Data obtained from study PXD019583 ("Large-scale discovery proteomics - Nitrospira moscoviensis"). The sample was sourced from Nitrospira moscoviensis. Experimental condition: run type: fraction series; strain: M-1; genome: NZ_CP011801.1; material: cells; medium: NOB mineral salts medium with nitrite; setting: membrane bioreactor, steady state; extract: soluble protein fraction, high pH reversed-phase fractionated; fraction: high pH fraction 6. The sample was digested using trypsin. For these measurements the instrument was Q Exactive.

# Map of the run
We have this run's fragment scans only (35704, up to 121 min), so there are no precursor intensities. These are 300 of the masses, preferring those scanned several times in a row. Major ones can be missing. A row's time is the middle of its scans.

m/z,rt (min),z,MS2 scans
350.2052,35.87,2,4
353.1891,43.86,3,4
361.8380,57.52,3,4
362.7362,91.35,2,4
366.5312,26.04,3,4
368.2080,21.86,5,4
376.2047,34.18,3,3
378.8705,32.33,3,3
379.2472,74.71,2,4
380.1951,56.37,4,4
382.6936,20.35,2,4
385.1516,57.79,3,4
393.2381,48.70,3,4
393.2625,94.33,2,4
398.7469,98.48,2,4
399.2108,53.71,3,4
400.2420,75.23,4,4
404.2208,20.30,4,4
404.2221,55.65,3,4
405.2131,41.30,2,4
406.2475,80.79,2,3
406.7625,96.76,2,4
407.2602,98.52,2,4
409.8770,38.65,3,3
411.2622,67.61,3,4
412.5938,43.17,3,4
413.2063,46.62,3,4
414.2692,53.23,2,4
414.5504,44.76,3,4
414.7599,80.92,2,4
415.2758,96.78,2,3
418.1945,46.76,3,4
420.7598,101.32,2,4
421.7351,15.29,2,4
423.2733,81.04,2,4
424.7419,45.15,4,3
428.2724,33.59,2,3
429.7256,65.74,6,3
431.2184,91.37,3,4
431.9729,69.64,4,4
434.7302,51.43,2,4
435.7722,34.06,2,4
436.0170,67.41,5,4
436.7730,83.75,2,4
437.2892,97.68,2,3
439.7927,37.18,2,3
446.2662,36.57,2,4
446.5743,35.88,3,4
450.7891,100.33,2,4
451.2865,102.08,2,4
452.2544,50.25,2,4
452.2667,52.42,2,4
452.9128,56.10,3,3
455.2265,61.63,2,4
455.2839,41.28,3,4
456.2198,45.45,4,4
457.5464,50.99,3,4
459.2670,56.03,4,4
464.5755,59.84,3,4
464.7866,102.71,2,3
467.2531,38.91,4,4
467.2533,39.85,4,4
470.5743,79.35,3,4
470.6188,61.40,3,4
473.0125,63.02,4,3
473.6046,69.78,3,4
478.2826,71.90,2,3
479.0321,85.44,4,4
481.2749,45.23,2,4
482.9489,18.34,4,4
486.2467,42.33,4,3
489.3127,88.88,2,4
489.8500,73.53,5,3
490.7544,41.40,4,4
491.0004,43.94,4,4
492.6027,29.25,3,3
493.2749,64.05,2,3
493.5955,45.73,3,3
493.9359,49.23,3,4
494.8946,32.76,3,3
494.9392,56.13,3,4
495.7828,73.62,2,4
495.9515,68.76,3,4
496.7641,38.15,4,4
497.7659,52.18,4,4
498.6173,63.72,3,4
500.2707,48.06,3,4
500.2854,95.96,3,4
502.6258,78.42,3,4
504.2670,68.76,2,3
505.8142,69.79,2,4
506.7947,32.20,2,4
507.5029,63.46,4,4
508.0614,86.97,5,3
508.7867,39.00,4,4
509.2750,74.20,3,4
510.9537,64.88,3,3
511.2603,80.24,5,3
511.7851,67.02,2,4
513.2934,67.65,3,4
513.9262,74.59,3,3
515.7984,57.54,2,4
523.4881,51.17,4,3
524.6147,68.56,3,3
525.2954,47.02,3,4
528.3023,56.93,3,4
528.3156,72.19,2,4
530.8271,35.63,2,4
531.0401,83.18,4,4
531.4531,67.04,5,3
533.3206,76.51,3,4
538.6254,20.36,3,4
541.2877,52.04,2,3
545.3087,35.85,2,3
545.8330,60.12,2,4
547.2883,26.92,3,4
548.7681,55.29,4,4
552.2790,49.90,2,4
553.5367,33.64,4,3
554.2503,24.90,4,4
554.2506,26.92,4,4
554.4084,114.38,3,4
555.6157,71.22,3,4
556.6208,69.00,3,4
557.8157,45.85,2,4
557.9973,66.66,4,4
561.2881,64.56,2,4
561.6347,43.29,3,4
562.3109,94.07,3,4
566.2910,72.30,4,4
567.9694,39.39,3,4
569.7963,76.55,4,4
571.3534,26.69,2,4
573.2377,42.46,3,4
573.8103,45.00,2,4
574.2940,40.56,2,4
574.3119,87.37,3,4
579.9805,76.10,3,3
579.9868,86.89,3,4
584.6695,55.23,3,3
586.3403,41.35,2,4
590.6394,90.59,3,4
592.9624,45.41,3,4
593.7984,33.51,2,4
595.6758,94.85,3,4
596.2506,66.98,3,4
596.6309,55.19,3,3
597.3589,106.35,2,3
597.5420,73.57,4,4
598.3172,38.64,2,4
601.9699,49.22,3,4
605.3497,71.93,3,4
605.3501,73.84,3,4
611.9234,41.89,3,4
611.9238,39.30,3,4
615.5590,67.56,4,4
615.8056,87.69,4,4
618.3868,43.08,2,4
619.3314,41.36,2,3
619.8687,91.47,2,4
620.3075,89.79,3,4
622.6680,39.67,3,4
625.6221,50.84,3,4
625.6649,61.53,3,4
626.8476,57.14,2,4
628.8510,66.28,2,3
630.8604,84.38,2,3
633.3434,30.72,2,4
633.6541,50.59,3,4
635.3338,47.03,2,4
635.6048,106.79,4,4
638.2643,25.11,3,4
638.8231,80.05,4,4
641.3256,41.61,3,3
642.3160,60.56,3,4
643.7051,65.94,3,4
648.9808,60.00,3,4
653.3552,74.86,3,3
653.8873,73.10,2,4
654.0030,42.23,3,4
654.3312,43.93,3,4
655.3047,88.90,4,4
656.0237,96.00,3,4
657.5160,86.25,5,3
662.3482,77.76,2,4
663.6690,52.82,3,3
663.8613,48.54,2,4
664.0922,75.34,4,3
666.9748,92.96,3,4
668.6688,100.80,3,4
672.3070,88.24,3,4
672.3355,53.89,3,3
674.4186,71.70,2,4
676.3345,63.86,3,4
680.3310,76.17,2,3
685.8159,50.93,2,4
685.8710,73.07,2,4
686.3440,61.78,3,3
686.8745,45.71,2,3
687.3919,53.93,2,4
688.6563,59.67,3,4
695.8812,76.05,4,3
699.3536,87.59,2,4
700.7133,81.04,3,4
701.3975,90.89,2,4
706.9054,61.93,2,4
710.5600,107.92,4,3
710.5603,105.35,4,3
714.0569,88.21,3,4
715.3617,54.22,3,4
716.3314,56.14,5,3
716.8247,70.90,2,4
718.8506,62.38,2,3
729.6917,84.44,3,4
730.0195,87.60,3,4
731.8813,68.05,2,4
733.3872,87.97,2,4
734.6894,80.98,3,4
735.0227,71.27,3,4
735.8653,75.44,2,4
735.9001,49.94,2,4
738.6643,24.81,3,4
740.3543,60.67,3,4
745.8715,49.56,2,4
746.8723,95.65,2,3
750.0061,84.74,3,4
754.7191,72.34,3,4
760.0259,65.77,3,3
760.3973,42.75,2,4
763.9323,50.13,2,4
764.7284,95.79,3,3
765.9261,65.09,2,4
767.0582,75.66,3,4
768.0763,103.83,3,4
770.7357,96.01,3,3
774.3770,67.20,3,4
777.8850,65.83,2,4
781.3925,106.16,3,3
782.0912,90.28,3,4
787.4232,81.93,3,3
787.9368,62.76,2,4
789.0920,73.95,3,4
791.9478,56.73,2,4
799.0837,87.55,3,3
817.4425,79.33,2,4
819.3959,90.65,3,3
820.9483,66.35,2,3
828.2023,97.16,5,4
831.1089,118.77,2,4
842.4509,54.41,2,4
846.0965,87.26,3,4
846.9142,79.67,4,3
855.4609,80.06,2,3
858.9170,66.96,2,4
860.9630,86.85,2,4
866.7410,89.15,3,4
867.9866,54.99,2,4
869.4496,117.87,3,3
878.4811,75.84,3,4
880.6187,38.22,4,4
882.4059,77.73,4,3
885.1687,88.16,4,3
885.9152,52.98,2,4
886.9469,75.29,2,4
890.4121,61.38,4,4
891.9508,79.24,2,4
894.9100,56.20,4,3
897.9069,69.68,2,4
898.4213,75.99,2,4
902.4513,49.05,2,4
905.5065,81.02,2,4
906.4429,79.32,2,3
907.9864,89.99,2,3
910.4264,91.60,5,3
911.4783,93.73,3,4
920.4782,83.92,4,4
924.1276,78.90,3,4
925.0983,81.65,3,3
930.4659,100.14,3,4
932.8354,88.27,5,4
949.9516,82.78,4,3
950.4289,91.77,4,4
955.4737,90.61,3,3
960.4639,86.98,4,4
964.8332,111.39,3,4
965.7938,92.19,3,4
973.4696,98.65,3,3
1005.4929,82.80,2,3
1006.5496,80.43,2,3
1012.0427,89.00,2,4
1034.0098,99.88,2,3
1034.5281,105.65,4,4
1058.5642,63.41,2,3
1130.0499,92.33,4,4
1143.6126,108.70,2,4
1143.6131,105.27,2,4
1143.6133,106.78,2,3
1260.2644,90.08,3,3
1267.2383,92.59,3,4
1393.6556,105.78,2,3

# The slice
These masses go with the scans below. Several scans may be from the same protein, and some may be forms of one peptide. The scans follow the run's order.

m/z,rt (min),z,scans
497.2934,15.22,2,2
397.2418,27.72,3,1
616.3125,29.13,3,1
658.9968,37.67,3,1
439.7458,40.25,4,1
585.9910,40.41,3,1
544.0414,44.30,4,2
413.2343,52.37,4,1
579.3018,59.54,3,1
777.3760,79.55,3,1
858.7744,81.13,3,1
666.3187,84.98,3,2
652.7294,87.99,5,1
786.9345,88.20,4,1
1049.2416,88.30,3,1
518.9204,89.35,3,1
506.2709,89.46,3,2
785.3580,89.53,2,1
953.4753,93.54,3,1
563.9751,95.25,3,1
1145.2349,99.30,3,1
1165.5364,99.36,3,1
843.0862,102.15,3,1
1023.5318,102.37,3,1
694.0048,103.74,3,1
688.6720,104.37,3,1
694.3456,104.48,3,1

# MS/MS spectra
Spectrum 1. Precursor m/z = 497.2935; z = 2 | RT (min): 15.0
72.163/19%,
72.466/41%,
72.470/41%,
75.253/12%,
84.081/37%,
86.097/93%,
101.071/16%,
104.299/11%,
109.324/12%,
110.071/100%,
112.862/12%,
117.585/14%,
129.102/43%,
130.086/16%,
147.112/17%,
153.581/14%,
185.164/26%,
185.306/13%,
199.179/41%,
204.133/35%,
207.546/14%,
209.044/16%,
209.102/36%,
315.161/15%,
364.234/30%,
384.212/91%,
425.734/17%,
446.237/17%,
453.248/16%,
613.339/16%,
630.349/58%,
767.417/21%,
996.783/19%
First choice: LLHALNQGK
Probability correct: 99%
Other contenders: nothing close
Fragment annotation: 84.081 (imm. K-NH3); 86.097 (imm. L/I); 101.071 (imm. Q); 110.071 (imm. H); 129.102 (y1-H2O); 130.086 (y1-NH3); 147.112 (y1); 199.179 (a2); 204.133 (y2); 209.102 (internal HA); 315.161 (y3-NH3); 364.234 (b3); 384.212 (y7++); 446.237 (y4); 613.339 (y6-NH3); 630.349 (y6); 767.417 (y7)

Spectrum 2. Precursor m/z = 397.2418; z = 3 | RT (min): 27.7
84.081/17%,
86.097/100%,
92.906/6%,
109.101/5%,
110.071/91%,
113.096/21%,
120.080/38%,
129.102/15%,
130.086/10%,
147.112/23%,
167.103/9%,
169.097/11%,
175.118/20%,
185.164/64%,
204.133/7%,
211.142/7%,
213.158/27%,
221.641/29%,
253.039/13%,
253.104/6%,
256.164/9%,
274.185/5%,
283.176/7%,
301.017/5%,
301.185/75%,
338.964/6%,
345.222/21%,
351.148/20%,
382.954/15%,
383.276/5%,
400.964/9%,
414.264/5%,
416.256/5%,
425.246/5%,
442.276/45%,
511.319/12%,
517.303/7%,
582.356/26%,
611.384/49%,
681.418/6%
First choice: RLLLDHPAVR
Probability correct: 99%
Other contenders: nothing close
Fragment annotation: 86.097 (imm. L/I); 110.071 (imm. H); 169.097 (internal PA); 175.118 (y1); 221.641 (y4++); 274.185 (y2); 345.222 (y3); 383.276 (b3); 425.246 (y4-NH3); 442.276 (y4); 517.303 (y9++); 611.384 (b5)

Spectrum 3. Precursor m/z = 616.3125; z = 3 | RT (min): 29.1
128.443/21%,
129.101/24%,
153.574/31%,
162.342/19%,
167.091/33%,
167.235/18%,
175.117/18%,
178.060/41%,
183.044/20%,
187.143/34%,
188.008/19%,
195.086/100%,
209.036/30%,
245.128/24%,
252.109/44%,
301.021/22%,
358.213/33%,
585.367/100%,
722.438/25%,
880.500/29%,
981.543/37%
First choice: GHGVSFGSHTASHPILSR
Probability correct: 90%
Other contenders: nothing close
Fragment annotation: 167.091 (a2); 175.117 (y1); 195.086 (b2); 245.128 (y2-NH3); 252.109 (b3); 358.213 (y3-NH3); 585.367 (y5); 722.438 (y6); 880.500 (y8); 981.543 (y9)

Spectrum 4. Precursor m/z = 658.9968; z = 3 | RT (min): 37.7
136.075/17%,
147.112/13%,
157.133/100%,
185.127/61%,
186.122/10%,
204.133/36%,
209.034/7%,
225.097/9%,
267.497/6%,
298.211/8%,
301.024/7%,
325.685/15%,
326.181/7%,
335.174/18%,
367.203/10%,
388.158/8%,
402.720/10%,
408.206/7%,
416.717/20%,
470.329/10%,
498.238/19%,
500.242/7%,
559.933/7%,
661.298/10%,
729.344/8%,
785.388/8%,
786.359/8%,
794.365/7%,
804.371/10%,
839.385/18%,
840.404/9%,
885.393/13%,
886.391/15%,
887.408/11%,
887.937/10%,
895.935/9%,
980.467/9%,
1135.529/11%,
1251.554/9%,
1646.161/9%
First choice: ALLANNKDHLSHYYMGK
Probability correct: 99%
Other contenders: nothing close
Fragment annotation: 136.075 (imm. Y); 147.112 (y1); 157.133 (a2); 185.127 (b2); 186.122 (y2-H2O); 204.133 (y2); 225.097 (internal SH); 298.211 (b3); 335.174 (y3); 388.158 (internal SHY); 498.238 (y4); 661.298 (y5); 839.385 (y14++); 885.393 (y7); 887.408 (y15-NH3++); 895.935 (y15++); 980.467 (y8-H2O); 1135.529 (y9)

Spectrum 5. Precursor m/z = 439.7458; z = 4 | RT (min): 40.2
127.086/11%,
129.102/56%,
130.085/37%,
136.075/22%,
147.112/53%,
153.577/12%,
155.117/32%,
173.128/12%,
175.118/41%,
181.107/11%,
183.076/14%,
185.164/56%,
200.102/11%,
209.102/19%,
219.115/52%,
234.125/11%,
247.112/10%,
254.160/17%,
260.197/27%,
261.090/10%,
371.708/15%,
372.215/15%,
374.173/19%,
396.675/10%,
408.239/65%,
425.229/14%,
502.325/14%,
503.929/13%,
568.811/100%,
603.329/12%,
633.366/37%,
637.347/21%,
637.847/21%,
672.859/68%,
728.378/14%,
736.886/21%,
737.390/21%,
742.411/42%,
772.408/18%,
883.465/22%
First choice: LVAQAHPRPFTYSIR
Probability correct: 99%
Other contenders: nothing close
Fragment annotation: 136.075 (imm. Y); 175.118 (y1); 185.164 (a2); 425.229 (y10+++); 568.811 (y9++); 603.329 (b6-NH3); 637.347 (y10++); 637.847 (y10++ isotope); 672.859 (y11++); 728.378 (y12-NH3++); 736.886 (y12++); 737.390 (y12++ isotope); 772.408 (y13++); 883.465 (y7)

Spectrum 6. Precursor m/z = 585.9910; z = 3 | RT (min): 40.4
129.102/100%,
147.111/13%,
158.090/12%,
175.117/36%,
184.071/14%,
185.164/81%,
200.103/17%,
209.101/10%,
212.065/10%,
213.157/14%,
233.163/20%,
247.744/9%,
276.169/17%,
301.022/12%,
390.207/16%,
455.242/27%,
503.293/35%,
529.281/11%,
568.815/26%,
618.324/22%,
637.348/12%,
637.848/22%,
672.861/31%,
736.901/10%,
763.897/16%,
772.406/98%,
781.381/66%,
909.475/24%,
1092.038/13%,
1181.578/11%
Same neutral mass as scan 5, in a different charge state and at about the same time. Shared peaks include scan 5's y1, y9++, y10++, y11++, y12++ and y13++.
First choice: LVAQAHPRPFTYSIR
Probability correct: 90%
Other contenders: nothing close
Fragment annotation: 158.090 (y1-NH3); 175.117 (y1); 185.164 (a2); 200.103 (internal AQ); 209.101 (internal AH); 213.157 (b2); 568.815 (y9++); 637.348 (y10++); 672.861 (y11++); 736.901 (y12++); 763.897 (y13-NH3++); 772.406 (y13++)

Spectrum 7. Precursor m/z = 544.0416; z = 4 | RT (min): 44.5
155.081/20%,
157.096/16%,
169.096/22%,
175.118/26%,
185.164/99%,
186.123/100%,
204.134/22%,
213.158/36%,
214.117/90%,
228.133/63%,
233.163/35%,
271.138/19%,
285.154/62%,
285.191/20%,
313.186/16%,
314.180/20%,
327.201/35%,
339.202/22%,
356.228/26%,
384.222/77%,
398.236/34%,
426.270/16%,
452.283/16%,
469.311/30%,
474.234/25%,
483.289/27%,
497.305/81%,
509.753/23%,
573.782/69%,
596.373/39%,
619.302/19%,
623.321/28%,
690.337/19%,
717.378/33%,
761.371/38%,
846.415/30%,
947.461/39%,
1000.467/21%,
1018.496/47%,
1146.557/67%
First choice: none found

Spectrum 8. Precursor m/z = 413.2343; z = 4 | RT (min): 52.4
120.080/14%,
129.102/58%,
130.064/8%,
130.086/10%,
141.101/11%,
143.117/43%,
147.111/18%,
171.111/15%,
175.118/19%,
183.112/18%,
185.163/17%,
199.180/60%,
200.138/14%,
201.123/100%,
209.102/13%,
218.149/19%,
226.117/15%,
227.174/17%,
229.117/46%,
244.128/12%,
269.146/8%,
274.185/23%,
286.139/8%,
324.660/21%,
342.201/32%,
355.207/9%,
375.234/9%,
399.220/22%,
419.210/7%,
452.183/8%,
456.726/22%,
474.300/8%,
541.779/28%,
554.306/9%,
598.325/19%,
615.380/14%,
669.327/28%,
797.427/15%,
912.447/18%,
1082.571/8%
First choice: ILDLLGIDKDQAHAK
Probability correct: 99%
Other contenders: nothing close
Fragment annotation: 129.102 (y1-H2O); 130.086 (y1-NH3); 143.117 (internal LG-CO); 147.111 (y1); 171.111 (internal LG); 199.180 (a2); 200.138 (y2-H2O); 201.123 (y2-NH3); 209.102 (internal AH); 218.149 (y2); 227.174 (b2); 229.117 (internal LD); 244.128 (internal DK); 269.146 (y5-NH3++); 286.139 (internal GID); 342.201 (b3); 355.207 (y3); 399.220 (y7++); 452.183 (internal DQAH); 456.726 (y8++); 541.779 (y10++); 554.306 (y5); 598.325 (y11++); 669.327 (y6); 797.427 (y7); 912.447 (y8); 1082.571 (y10)

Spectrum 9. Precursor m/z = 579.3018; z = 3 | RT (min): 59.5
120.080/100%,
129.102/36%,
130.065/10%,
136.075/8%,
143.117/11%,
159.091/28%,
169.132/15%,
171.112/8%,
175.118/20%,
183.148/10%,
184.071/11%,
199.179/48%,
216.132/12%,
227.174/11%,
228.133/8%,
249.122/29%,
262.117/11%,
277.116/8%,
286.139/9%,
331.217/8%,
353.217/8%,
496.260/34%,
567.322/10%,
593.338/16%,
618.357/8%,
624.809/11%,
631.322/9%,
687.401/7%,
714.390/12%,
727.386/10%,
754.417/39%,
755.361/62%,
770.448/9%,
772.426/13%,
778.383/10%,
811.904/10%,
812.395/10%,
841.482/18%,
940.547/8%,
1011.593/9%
First choice: LLGGFAADTLTSEERR
Probability correct: 90%
Other contenders: nothing close
Fragment annotation: 120.080 (imm. F); 143.117 (internal LG-CO); 171.112 (internal LG); 175.118 (y1); 199.179 (a2); 227.174 (b2); 228.133 (internal LGG); 262.117 (internal GGF); 331.217 (y2); 496.260 (y8++); 624.809 (y11++); 755.361 (y14++); 811.904 (y15++)
Another precursor seems to contribute: APKPAQPVLATAGVAVAAADRPLK [z=4] - 593.338 (b6); 770.448 (y7); 841.482 (y8); 940.547 (y9); 1011.593 (y10)

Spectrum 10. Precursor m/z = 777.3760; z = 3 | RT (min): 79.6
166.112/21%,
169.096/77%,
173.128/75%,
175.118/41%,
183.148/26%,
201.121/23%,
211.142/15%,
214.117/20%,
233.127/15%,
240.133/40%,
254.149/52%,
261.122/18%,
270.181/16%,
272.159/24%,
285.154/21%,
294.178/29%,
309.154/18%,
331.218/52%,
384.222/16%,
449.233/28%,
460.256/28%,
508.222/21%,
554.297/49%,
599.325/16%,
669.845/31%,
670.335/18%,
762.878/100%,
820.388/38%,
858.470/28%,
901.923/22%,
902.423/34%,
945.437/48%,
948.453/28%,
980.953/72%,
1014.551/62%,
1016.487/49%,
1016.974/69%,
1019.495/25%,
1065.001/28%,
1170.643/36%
First choice: SLPAASYDWSSGAYGLSLGDRR as its M+1 isotope
Probability correct: 99%
Other contenders: nothing close
Fragment annotation: 166.112 (y2++); 169.096 (internal PA); 173.128 (a2); 175.118 (y1); 183.148 (internal LP-CO); 201.121 (b2); 211.142 (internal LP); 240.133 (internal PAA); 270.181 (a3); 331.218 (y2); 554.297 (y10++); 599.325 (y5-NH3); 669.845 (y13++); 762.878 (y14++); 820.388 (y15++); 901.923 (y16++); 902.423 (y16++ isotope); 945.437 (y17++); 980.953 (y18++); 1016.487 (y19++); 1065.001 (y20++)

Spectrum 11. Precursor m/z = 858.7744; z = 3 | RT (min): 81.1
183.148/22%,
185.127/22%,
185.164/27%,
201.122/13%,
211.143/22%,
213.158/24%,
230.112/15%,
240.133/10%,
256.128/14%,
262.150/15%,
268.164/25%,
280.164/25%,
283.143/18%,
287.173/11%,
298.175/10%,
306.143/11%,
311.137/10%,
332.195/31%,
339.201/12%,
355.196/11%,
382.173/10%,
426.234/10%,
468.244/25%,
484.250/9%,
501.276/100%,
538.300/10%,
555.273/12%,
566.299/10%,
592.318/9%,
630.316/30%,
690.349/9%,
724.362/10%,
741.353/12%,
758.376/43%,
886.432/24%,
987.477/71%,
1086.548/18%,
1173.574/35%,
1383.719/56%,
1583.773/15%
First choice: ALFYAASPAVAEPLSVTQQEPAASR
Probability correct: 99%
Other contenders: nothing close
Fragment annotation: 183.148 (internal PL-CO); 185.127 (b2); 201.122 (internal LS); 211.143 (internal PL); 230.112 (internal TQ); 240.133 (internal PAA); 256.128 (internal ASP); 262.150 (y2); 268.164 (internal PAV); 280.164 (internal PLS-H2O); 283.143 (internal FY-CO); 298.175 (internal PLS); 306.143 (internal YAA); 311.137 (internal FY); 332.195 (b3); 339.201 (internal PAVA); 355.196 (internal SPAV); 382.173 (internal FYA); 468.244 (internal PAVAE); 484.250 (y5-NH3); 501.276 (y5); 538.300 (a5); 566.299 (b5); 630.316 (y6); 724.362 (b7); 741.353 (y7-NH3); 758.376 (y7); 886.432 (y8); 987.477 (y9); 1086.548 (y10); 1173.574 (y11); 1383.719 (y13)

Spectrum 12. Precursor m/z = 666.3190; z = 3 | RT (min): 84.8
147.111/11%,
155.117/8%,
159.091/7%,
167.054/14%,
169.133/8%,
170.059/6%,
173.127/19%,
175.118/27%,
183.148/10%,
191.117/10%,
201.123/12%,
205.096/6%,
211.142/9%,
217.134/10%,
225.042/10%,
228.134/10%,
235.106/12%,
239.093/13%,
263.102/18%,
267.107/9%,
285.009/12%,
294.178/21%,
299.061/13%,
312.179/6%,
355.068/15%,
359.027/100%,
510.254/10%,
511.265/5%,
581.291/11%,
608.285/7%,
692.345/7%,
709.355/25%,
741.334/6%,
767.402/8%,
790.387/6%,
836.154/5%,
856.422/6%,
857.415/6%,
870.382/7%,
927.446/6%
First choice: FDMPLHEVTAFGAASEFK
Probability correct: 99%
Other contenders: nothing close
Fragment annotation: 147.111 (y1); 235.106 (a2); 263.102 (b2); 294.178 (y2); 510.254 (y4); 581.291 (y5); 709.355 (y7); 741.334 (b6); 856.422 (y8); 870.382 (b7); 927.446 (y9)

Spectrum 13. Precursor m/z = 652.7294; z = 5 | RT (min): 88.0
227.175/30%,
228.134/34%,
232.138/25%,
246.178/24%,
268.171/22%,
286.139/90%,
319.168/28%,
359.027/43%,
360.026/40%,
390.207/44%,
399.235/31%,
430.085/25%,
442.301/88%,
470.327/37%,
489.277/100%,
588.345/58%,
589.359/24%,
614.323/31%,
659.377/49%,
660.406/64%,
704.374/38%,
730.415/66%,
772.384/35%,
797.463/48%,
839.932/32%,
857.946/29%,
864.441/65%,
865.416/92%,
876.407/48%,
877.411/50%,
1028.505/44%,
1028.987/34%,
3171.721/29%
First choice: LGDLPDHAVAITFDDGYRDNYLHAFPVVK as its M+1 isotope
Probability correct: 90%
Other contenders: nothing close
Fragment annotation: 246.178 (y2); 286.139 (b3); 399.235 (y7++); 442.301 (y4); 660.406 (y6); 797.463 (y7); 839.932 (y14++); 1028.505 (y17++)

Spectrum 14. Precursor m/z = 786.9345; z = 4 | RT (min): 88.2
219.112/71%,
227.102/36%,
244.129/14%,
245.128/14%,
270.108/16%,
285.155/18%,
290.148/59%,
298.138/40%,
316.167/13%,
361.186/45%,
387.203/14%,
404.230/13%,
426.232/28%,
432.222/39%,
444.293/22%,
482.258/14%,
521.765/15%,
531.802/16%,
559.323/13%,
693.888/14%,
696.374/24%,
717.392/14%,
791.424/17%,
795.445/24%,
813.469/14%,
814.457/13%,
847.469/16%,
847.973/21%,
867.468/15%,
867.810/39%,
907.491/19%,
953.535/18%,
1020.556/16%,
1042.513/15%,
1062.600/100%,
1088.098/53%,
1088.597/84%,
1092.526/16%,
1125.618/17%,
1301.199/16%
First choice: AFAAALPEAKPGDLVLFGADKPAVVHDVLGR
Probability correct: 90%
Other contenders: nothing close
Fragment annotation: 219.112 (b2); 227.102 (internal PE); 244.129 (internal DK); 270.108 (internal PGD); 290.148 (b3); 298.138 (internal PEA); 361.186 (b4); 404.230 (a5); 426.232 (internal PEAK); 432.222 (b5); 444.293 (y4); 482.258 (internal PGDLV); 531.802 (y10++); 559.323 (y5); 696.374 (y6); 717.392 (y14++); 795.445 (y7); 847.469 (y16++); 847.973 (y16++ isotope); 867.468 (y25+++); 867.810 (y25+++ isotope); 953.535 (y18++); 1062.600 (y10); 1088.098 (y21++); 1088.597 (y21++ isotope)

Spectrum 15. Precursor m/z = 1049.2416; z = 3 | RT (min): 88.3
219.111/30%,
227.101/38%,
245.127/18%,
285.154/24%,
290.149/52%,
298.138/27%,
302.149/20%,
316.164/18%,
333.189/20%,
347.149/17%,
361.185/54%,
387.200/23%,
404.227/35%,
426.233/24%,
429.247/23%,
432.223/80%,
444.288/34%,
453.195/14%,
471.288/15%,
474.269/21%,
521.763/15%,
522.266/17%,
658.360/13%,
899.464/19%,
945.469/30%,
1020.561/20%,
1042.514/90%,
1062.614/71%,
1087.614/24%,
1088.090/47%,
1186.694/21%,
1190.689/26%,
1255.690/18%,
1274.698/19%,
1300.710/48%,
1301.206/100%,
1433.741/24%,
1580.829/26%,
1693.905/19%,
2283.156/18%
First choice: AFAAALPEAKPGDLVLFGADKPAVVHDVLGR as its M+1 isotope
Probability correct: 90%
Other contenders: nothing close
Fragment annotation: 219.111 (b2); 227.101 (internal PE); 290.149 (b3); 298.138 (internal PEA); 333.189 (a4); 361.185 (b4); 404.227 (a5); 426.233 (internal PEAK); 432.223 (b5); 444.288 (y4); 474.269 (y9-H2O++); 1062.614 (y10); 1088.090 (y21++); 1190.689 (y11); 1300.710 (y25++); 1301.206 (y25++ isotope); 1433.741 (b15-H2O); 1580.829 (y15); 1693.905 (y16)

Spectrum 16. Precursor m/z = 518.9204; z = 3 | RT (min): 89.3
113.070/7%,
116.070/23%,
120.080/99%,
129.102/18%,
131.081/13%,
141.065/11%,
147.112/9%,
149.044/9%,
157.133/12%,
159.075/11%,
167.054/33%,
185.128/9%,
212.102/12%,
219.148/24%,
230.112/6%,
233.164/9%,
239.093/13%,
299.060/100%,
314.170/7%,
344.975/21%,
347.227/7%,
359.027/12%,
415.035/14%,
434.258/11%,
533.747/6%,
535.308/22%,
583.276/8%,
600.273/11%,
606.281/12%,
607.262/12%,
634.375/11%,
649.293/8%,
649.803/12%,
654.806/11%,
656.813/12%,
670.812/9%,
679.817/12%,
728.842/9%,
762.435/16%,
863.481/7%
First choice: VFIEKDEWQLLP with a calcium ion in place of two protons (+37.947 Da); the site is not settled
Probability correct: 40%
Other contenders: nothing close
Fragment annotation: 116.070 (y1); 120.080 (imm. F); 219.148 (a2); 533.747 (y8++); 607.262 (b9++); 654.806 (y10++)

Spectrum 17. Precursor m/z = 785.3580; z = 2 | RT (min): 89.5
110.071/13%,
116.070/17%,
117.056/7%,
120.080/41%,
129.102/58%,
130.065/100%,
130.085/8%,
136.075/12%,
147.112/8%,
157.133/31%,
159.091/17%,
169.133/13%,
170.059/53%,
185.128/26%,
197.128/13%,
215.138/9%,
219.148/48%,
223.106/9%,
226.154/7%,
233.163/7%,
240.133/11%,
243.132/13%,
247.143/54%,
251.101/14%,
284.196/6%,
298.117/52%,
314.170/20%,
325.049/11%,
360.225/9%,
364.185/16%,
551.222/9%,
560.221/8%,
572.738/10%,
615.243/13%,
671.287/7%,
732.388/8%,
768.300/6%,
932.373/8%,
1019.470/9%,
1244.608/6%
First choice: VFIEKDEWQLLP + an iron(III) ion in place of three protons (+52.911 Da) (site open)
Probability correct: 40%
Other contenders: nothing close
Fragment annotation: 116.070 (y1); 120.080 (imm. F); 159.091 (imm. W); 219.148 (a2); 247.143 (b2); 360.225 (b3); 671.287 (b10++); 732.388 (b6)

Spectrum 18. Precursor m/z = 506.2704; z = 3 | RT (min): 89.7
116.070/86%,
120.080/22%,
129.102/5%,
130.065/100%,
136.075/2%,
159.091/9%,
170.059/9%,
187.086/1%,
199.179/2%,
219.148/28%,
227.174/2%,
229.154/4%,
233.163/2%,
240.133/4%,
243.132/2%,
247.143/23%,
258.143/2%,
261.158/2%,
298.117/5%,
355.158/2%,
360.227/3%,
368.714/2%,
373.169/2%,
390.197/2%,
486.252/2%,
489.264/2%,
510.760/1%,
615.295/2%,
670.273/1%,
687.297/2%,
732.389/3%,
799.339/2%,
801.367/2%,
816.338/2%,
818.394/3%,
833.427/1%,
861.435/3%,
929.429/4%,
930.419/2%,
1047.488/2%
First choice: VFIEKDEWQLLP
Probability correct: 99%
Other contenders: nothing close
Fragment annotation: 116.070 (y1); 120.080 (imm. F); 159.091 (imm. W); 199.179 (internal LL-CO); 219.148 (a2); 227.174 (internal LL); 229.154 (y2); 233.163 (internal FI-CO); 240.133 (internal EK-H2O); 243.132 (internal IE); 247.143 (b2); 258.143 (internal EK); 261.158 (internal FI); 355.158 (internal EKD-H2O); 360.227 (b3); 373.169 (internal EKD); 486.252 (internal IEKD); 489.264 (b4); 732.389 (b6); 861.435 (b7)

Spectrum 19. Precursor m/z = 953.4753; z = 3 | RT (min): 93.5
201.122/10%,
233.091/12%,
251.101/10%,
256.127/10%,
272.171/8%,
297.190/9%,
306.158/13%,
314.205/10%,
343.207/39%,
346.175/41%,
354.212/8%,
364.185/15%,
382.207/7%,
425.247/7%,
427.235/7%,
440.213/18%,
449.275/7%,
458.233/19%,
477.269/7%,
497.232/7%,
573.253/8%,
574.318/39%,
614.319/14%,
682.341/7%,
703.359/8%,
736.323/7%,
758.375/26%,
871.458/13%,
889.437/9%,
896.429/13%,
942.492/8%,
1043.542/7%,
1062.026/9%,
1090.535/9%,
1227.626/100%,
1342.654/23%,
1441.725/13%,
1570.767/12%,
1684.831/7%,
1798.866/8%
First choice: YSLLMAGPGGIDLEVDPSTAIGKDDAPR
Probability correct: 99%
Other contenders: nothing close
Fragment annotation: 201.122 (internal SL); 233.091 (b2-H2O); 251.101 (b2); 272.171 (y2); 314.205 (internal SLL); 343.207 (y3); 346.175 (b3-H2O); 364.185 (b3); 440.213 (internal PGGID); 449.275 (a4); 458.233 (y4); 477.269 (b4); 573.253 (y5); 614.319 (y12++); 758.375 (y7); 871.458 (y8); 942.492 (y9); 1043.542 (y10); 1062.026 (y21++); 1090.535 (y22++); 1227.626 (y12); 1342.654 (y13); 1441.725 (y14); 1570.767 (y15); 1798.866 (y17)

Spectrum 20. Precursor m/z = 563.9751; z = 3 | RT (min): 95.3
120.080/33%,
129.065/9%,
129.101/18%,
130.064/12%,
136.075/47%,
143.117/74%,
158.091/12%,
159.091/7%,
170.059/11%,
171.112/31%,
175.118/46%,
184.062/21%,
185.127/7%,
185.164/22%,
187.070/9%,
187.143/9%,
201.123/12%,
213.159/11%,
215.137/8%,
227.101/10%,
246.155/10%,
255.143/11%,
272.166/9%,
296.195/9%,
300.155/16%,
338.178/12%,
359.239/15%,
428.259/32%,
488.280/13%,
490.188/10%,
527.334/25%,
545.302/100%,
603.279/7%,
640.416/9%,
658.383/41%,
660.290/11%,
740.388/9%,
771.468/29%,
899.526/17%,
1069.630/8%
First choice: GIEGTYGIQLLGEIAR
Probability correct: 99%
Other contenders: nothing close
Fragment annotation: 136.075 (imm. Y); 143.117 (a2); 158.091 (y1-NH3); 171.112 (b2); 175.118 (y1); 185.127 (internal IA); 187.070 (internal EG); 246.155 (y2); 300.155 (b3); 359.239 (y3); 488.280 (y4); 545.302 (y5); 603.279 (b6-H2O); 658.383 (y6); 660.290 (b7-H2O); 771.468 (y7); 899.526 (y8); 1069.630 (y10)

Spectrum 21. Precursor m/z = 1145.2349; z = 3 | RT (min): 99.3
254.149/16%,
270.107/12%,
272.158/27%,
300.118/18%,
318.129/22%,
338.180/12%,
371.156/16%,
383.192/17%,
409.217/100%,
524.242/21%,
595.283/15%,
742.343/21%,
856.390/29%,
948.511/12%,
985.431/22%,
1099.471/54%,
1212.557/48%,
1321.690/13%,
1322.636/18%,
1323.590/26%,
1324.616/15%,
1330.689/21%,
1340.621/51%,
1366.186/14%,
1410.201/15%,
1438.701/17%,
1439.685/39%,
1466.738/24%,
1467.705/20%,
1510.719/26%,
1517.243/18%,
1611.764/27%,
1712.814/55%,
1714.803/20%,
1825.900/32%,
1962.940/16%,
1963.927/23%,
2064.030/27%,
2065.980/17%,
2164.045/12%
First choice: IASETGGSAGLQQAVTHLTTAVQLNENFADAYR
Probability correct: 99%
Other contenders: nothing close
Fragment annotation: 254.149 (b3-H2O); 272.158 (b3); 300.118 (internal SET-H2O); 318.129 (internal SET); 338.180 (y2); 383.192 (b4-H2O); 409.217 (y3); 524.242 (y4); 595.283 (y5); 742.343 (y6); 856.390 (y7); 985.431 (y8); 1099.471 (y9); 1212.557 (y10); 1323.590 (y11-NH3); 1340.621 (y11); 1366.186 (y25++); 1439.685 (y12); 1466.738 (y28++); 1510.719 (y13); 1517.243 (y29++); 1611.764 (y14); 1712.814 (y15); 1825.900 (y16); 1962.940 (y17)

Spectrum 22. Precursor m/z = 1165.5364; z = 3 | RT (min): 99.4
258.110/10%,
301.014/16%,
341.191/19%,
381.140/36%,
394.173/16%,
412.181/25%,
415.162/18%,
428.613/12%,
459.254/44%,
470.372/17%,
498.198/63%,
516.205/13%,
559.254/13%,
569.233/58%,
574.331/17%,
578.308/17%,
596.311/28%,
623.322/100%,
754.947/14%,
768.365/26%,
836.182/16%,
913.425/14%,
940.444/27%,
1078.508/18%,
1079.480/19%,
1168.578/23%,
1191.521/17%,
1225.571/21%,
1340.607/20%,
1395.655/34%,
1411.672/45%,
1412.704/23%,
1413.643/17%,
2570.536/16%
First choice: EAAGTFEQLMKEYGDQGAVQNFFYGDHPTNK as its M+2 isotope
Probability correct: 55%
Other contenders: nothing close
Fragment annotation: 412.181 (b5-H2O); 459.254 (y4); 559.254 (b6-H2O); 578.308 (y5-H2O); 596.311 (y5); 768.365 (y7); 913.425 (y8-H2O); 1078.508 (b10); 1079.480 (y19++); 1225.571 (y10)

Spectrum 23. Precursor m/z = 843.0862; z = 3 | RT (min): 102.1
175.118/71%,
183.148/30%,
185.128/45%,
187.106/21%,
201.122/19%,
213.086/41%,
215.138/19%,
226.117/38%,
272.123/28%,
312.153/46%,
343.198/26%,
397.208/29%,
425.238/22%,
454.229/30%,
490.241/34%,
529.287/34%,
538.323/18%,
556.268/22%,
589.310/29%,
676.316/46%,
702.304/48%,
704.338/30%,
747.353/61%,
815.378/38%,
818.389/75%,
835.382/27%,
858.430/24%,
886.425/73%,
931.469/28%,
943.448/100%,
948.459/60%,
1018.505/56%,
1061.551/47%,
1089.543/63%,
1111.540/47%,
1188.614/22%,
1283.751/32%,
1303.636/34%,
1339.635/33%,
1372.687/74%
First choice: RAETDEIAGPAIDVASIAAWWER
Probability correct: 99%
Other contenders: nothing close
Fragment annotation: 175.118 (y1); 185.128 (internal IA); 201.122 (internal SI); 226.117 (internal AGP); 343.198 (internal ASIA); 397.208 (internal PAID); 490.241 (y3); 556.268 (b11++); 676.316 (y4); 702.304 (b6); 747.353 (y5); 815.378 (b7); 818.389 (y6); 858.430 (a8); 886.425 (b8); 931.469 (y7); 943.448 (b9); 1018.505 (y8); 1089.543 (y9); 1111.540 (b11); 1188.614 (y10); 1303.636 (y11); 1339.635 (b13)

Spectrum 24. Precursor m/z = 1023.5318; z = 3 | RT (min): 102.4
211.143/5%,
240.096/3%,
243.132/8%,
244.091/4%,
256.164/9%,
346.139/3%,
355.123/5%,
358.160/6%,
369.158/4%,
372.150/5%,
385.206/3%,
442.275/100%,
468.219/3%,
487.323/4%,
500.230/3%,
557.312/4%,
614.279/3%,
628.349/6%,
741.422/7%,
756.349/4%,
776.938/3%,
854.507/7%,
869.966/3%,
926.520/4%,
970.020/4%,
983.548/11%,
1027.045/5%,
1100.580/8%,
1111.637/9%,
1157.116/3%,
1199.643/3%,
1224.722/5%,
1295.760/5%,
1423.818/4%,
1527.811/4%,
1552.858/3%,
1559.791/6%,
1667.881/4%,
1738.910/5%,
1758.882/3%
First choice: AALEDQQLFNSLADEQALKELLADPAVR
Probability correct: 99%
Other contenders: nothing close
Fragment annotation: 243.132 (internal LE); 244.091 (internal DQ); 256.164 (b3); 358.160 (internal LED); 372.150 (internal DQQ); 385.206 (b4); 442.275 (y4); 500.230 (b5); 741.422 (y7); 756.349 (b7); 776.938 (y14++); 854.507 (y8); 869.966 (y16++); 926.520 (y17++); 970.020 (y18++); 983.548 (y9); 1027.045 (y19++); 1100.580 (y20++); 1111.637 (y10); 1157.116 (y21++); 1224.722 (y11); 1295.760 (y12); 1423.818 (y13); 1552.858 (y14); 1667.881 (y15); 1738.910 (y16)

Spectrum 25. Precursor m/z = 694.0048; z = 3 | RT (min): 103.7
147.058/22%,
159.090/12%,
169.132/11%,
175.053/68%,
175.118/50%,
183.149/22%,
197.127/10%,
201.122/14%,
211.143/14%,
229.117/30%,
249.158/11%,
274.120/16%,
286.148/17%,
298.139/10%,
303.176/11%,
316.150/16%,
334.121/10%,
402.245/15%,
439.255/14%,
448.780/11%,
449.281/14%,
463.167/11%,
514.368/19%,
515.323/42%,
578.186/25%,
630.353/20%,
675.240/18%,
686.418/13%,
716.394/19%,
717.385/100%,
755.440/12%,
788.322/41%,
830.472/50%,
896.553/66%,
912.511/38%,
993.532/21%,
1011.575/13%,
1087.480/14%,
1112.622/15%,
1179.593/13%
First choice: M[Oxidation]WEDPLLDAYLSDIVQR
Probability correct: 99%
Other contenders: nothing close
Fragment annotation: 159.090 (imm. W); 175.118 (y1); 183.149 (internal PL-CO); 201.122 (internal LS); 211.143 (internal PL); 229.117 (internal LD); 286.148 (y2-NH3); 298.139 (internal LSD-H2O); 303.176 (y2); 316.150 (internal LSD); 334.121 (b2); 402.245 (y3); 439.255 (internal DPLL); 463.167 (b3); 515.323 (y4); 578.186 (b4); 630.353 (y5); 675.240 (b5); 717.385 (y6); 788.322 (b6); 830.472 (y7); 993.532 (y8); 1087.480 (b9); 1179.593 (y10)

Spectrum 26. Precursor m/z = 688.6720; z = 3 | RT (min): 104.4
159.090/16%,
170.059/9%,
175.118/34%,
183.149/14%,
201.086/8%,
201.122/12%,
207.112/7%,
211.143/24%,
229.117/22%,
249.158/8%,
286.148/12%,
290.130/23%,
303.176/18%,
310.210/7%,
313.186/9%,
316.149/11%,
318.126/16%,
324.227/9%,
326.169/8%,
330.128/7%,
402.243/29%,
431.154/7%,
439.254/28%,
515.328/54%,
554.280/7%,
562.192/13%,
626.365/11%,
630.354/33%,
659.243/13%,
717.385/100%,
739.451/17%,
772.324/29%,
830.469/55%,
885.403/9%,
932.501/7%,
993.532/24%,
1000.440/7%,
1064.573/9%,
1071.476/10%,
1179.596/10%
Compared with scan 25, the neutral mass is about 16.00 Da lighter. Recurring here: scan 25's y2, y3, y4, y5, y6, y7, y8 and y10. Moved by the same mass: that scan's b2 to 318.126, b4 to 562.192, b5 to 659.243, b6 to 772.324, b9 to 1071.476.
First choice: MWEDPLLDAYLSDIVQR
Probability correct: 99%
Other contenders: nothing close
Fragment annotation: 159.090 (imm. W); 175.118 (y1); 183.149 (internal PL-CO); 201.122 (internal LS); 211.143 (internal PL); 229.117 (internal LD); 286.148 (y2-NH3); 290.130 (a2); 303.176 (y2); 316.149 (internal LSD); 318.126 (b2); 324.227 (internal PLL); 326.169 (internal DPL); 402.243 (y3); 431.154 (internal WED); 439.254 (internal DPLL); 515.328 (y4); 562.192 (b4); 630.354 (y5); 659.243 (b5); 717.385 (y6); 772.324 (b6); 830.469 (y7); 993.532 (y8); 1000.440 (b8); 1064.573 (y9); 1071.476 (b9); 1179.596 (y10)

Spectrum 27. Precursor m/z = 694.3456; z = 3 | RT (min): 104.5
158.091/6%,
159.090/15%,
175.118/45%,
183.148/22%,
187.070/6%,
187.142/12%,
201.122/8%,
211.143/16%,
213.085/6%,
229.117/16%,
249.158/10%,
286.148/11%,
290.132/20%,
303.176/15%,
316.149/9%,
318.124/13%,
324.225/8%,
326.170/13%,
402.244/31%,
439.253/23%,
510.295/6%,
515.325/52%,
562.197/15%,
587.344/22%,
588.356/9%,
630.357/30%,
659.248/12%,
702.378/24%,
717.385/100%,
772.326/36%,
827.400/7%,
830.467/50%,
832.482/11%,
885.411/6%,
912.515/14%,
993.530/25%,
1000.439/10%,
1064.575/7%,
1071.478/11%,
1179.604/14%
First choice: MWEDP[Oxidation]LLDAYLSDIVQR as its M+1 isotope
Probability correct: 75%
Other contenders: M[Oxidation]WEDPLLDAYLSDIVQR as its M+1 isotope (confidence 10%)
These differ only in where the modification sits.
Fragment annotation, taking the likeliest candidate: 158.091 (y1-NH3); 159.090 (imm. W); 175.118 (y1); 187.070 (internal DA); 201.122 (internal LS); 229.117 (internal LD); 286.148 (y2-NH3); 290.132 (a2); 303.176 (y2); 316.149 (internal LSD); 318.124 (b2); 402.244 (y3); 515.325 (y4); 562.197 (b4); 630.357 (y5); 717.385 (y6); 830.467 (y7); 993.530 (y8); 1064.575 (y9); 1179.604 (y10)

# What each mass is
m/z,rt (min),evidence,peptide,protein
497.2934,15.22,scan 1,LLHALNQGK,Uncharacterized protein (A0A0K2G9F8)
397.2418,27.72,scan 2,RLLLDHPAVR,DNA 3'-5' helicase (A0A0K2GCJ6)
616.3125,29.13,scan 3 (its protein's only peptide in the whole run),GHGVSFGSHTASHPILSR,NodB homology domain-containing protein (A0A0K2GFQ0) (rests on one peptide)
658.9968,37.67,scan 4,ALLANNKDHLSHYYMGK,Peptidase M48 domain-containing protein (A0A0K2G986)
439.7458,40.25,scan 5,LVAQAHPRPFTYSIR,Peptidase M48 domain-containing protein (A0A0K2G986)
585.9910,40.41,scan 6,LVAQAHPRPFTYSIR,Peptidase M48 domain-containing protein (A0A0K2G986)
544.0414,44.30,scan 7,not assigned,-
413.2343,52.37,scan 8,ILDLLGIDKDQAHAK,aspS
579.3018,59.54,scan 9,LLGGFAADTLTSEERR,Uncharacterized protein (A0A0K2G9F8)
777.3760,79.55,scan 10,SLPAASYDWSSGAYGLSLGDRR as its M+1 isotope,DNA 3'-5' helicase (A0A0K2GCJ6)
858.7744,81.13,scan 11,ALFYAASPAVAEPLSVTQQEPAASR,Uncharacterized protein (A0A0K2G9F8)
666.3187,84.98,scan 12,FDMPLHEVTAFGAASEFK,aspS
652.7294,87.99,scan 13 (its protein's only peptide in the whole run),LGDLPDHAVAITFDDGYRDNYLHAFPVVK as its M+1 isotope,NodB homology domain-containing protein (A0A0K2GFQ0) (rests on one peptide)
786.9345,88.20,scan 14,AFAAALPEAKPGDLVLFGADKPAVVHDVLGR,aspS
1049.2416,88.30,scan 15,AFAAALPEAKPGDLVLFGADKPAVVHDVLGR as its M+1 isotope,aspS
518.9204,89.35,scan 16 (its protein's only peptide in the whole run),"VFIEKDEWQLLP plus a calcium ion in place of two protons (+37.947 Da), site not determined (only a guess)","Uncharacterized protein (A0A0K2G985), if the peptide is right (rests on one peptide)"
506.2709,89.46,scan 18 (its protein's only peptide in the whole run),VFIEKDEWQLLP,Uncharacterized protein (A0A0K2G985) (rests on one peptide)
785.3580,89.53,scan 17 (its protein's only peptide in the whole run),VFIEKDEWQLLP + an iron(III) ion in place of three protons (+52.911 Da) (site open) (only a guess),"Uncharacterized protein (A0A0K2G985), if the peptide is right (rests on one peptide)"
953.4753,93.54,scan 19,YSLLMAGPGGIDLEVDPSTAIGKDDAPR,Uncharacterized protein (A0A0K2G9F8)
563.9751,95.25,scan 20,GIEGTYGIQLLGEIAR,Peptidase M48 domain-containing protein (A0A0K2G986)
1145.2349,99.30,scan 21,IASETGGSAGLQQAVTHLTTAVQLNENFADAYR,Peptidase M48 domain-containing protein (A0A0K2G986)
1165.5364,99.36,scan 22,EAAGTFEQLMKEYGDQGAVQNFFYGDHPTNK as its M+2 isotope (uncertain),"Peptidase M48 domain-containing protein (A0A0K2G986), if the peptide is right"
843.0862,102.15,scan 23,RAETDEIAGPAIDVASIAAWWER,DNA 3'-5' helicase (A0A0K2GCJ6)
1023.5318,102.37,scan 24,AALEDQQLFNSLADEQALKELLADPAVR,Uncharacterized protein (A0A0K2G9F8)
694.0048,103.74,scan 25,M[Oxidation]WEDPLLDAYLSDIVQR,Peptidase M48 domain-containing protein (A0A0K2G986)
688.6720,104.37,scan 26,MWEDPLLDAYLSDIVQR,Peptidase M48 domain-containing protein (A0A0K2G986)
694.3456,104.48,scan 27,MWEDP[Oxidation]LLDAYLSDIVQR as its M+1 isotope (site uncertain),Peptidase M48 domain-containing protein (A0A0K2G986)

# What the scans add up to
- Scans 1, 9, 11, 19 and 24: 5 peptides of Uncharacterized protein (NITMOv2_1058, A0A0K2G9F8). These scans cover residues 9-24, 29-56, 59-67, 256-280 and 328-355 of its 479 residues.
- Scans 2, 10 and 23: 3 peptides of DNA 3'-5' helicase (NITMOv2_2264, A0A0K2GCJ6). These scans cover residues 359-368, 782-803 and 894-916 of its 1123 residues.
- Scans 3 and 13: 2 peptides of NodB homology domain-containing protein (NITMOv2_3389, A0A0K2GFQ0). These scans cover residues 110-138 and 247-264 of its 363 residues.
- Scans 4, 5, 6, 20, 21, 25, 26 and 27: 5 peptides of Peptidase M48 domain-containing protein (NITMOv2_1069, A0A0K2G986). These scans cover residues 78-109, 161-176 and 326-375 of its 420 residues. Scan 22 may belong here too.
- Scans 8, 12, 14 and 15: 3 peptides of Aspartate--tRNA(Asp/Asn) ligase (aspS, A0A0K2GA72). These scans cover residues 294-311, 377-407 and 499-513 of its 587 residues.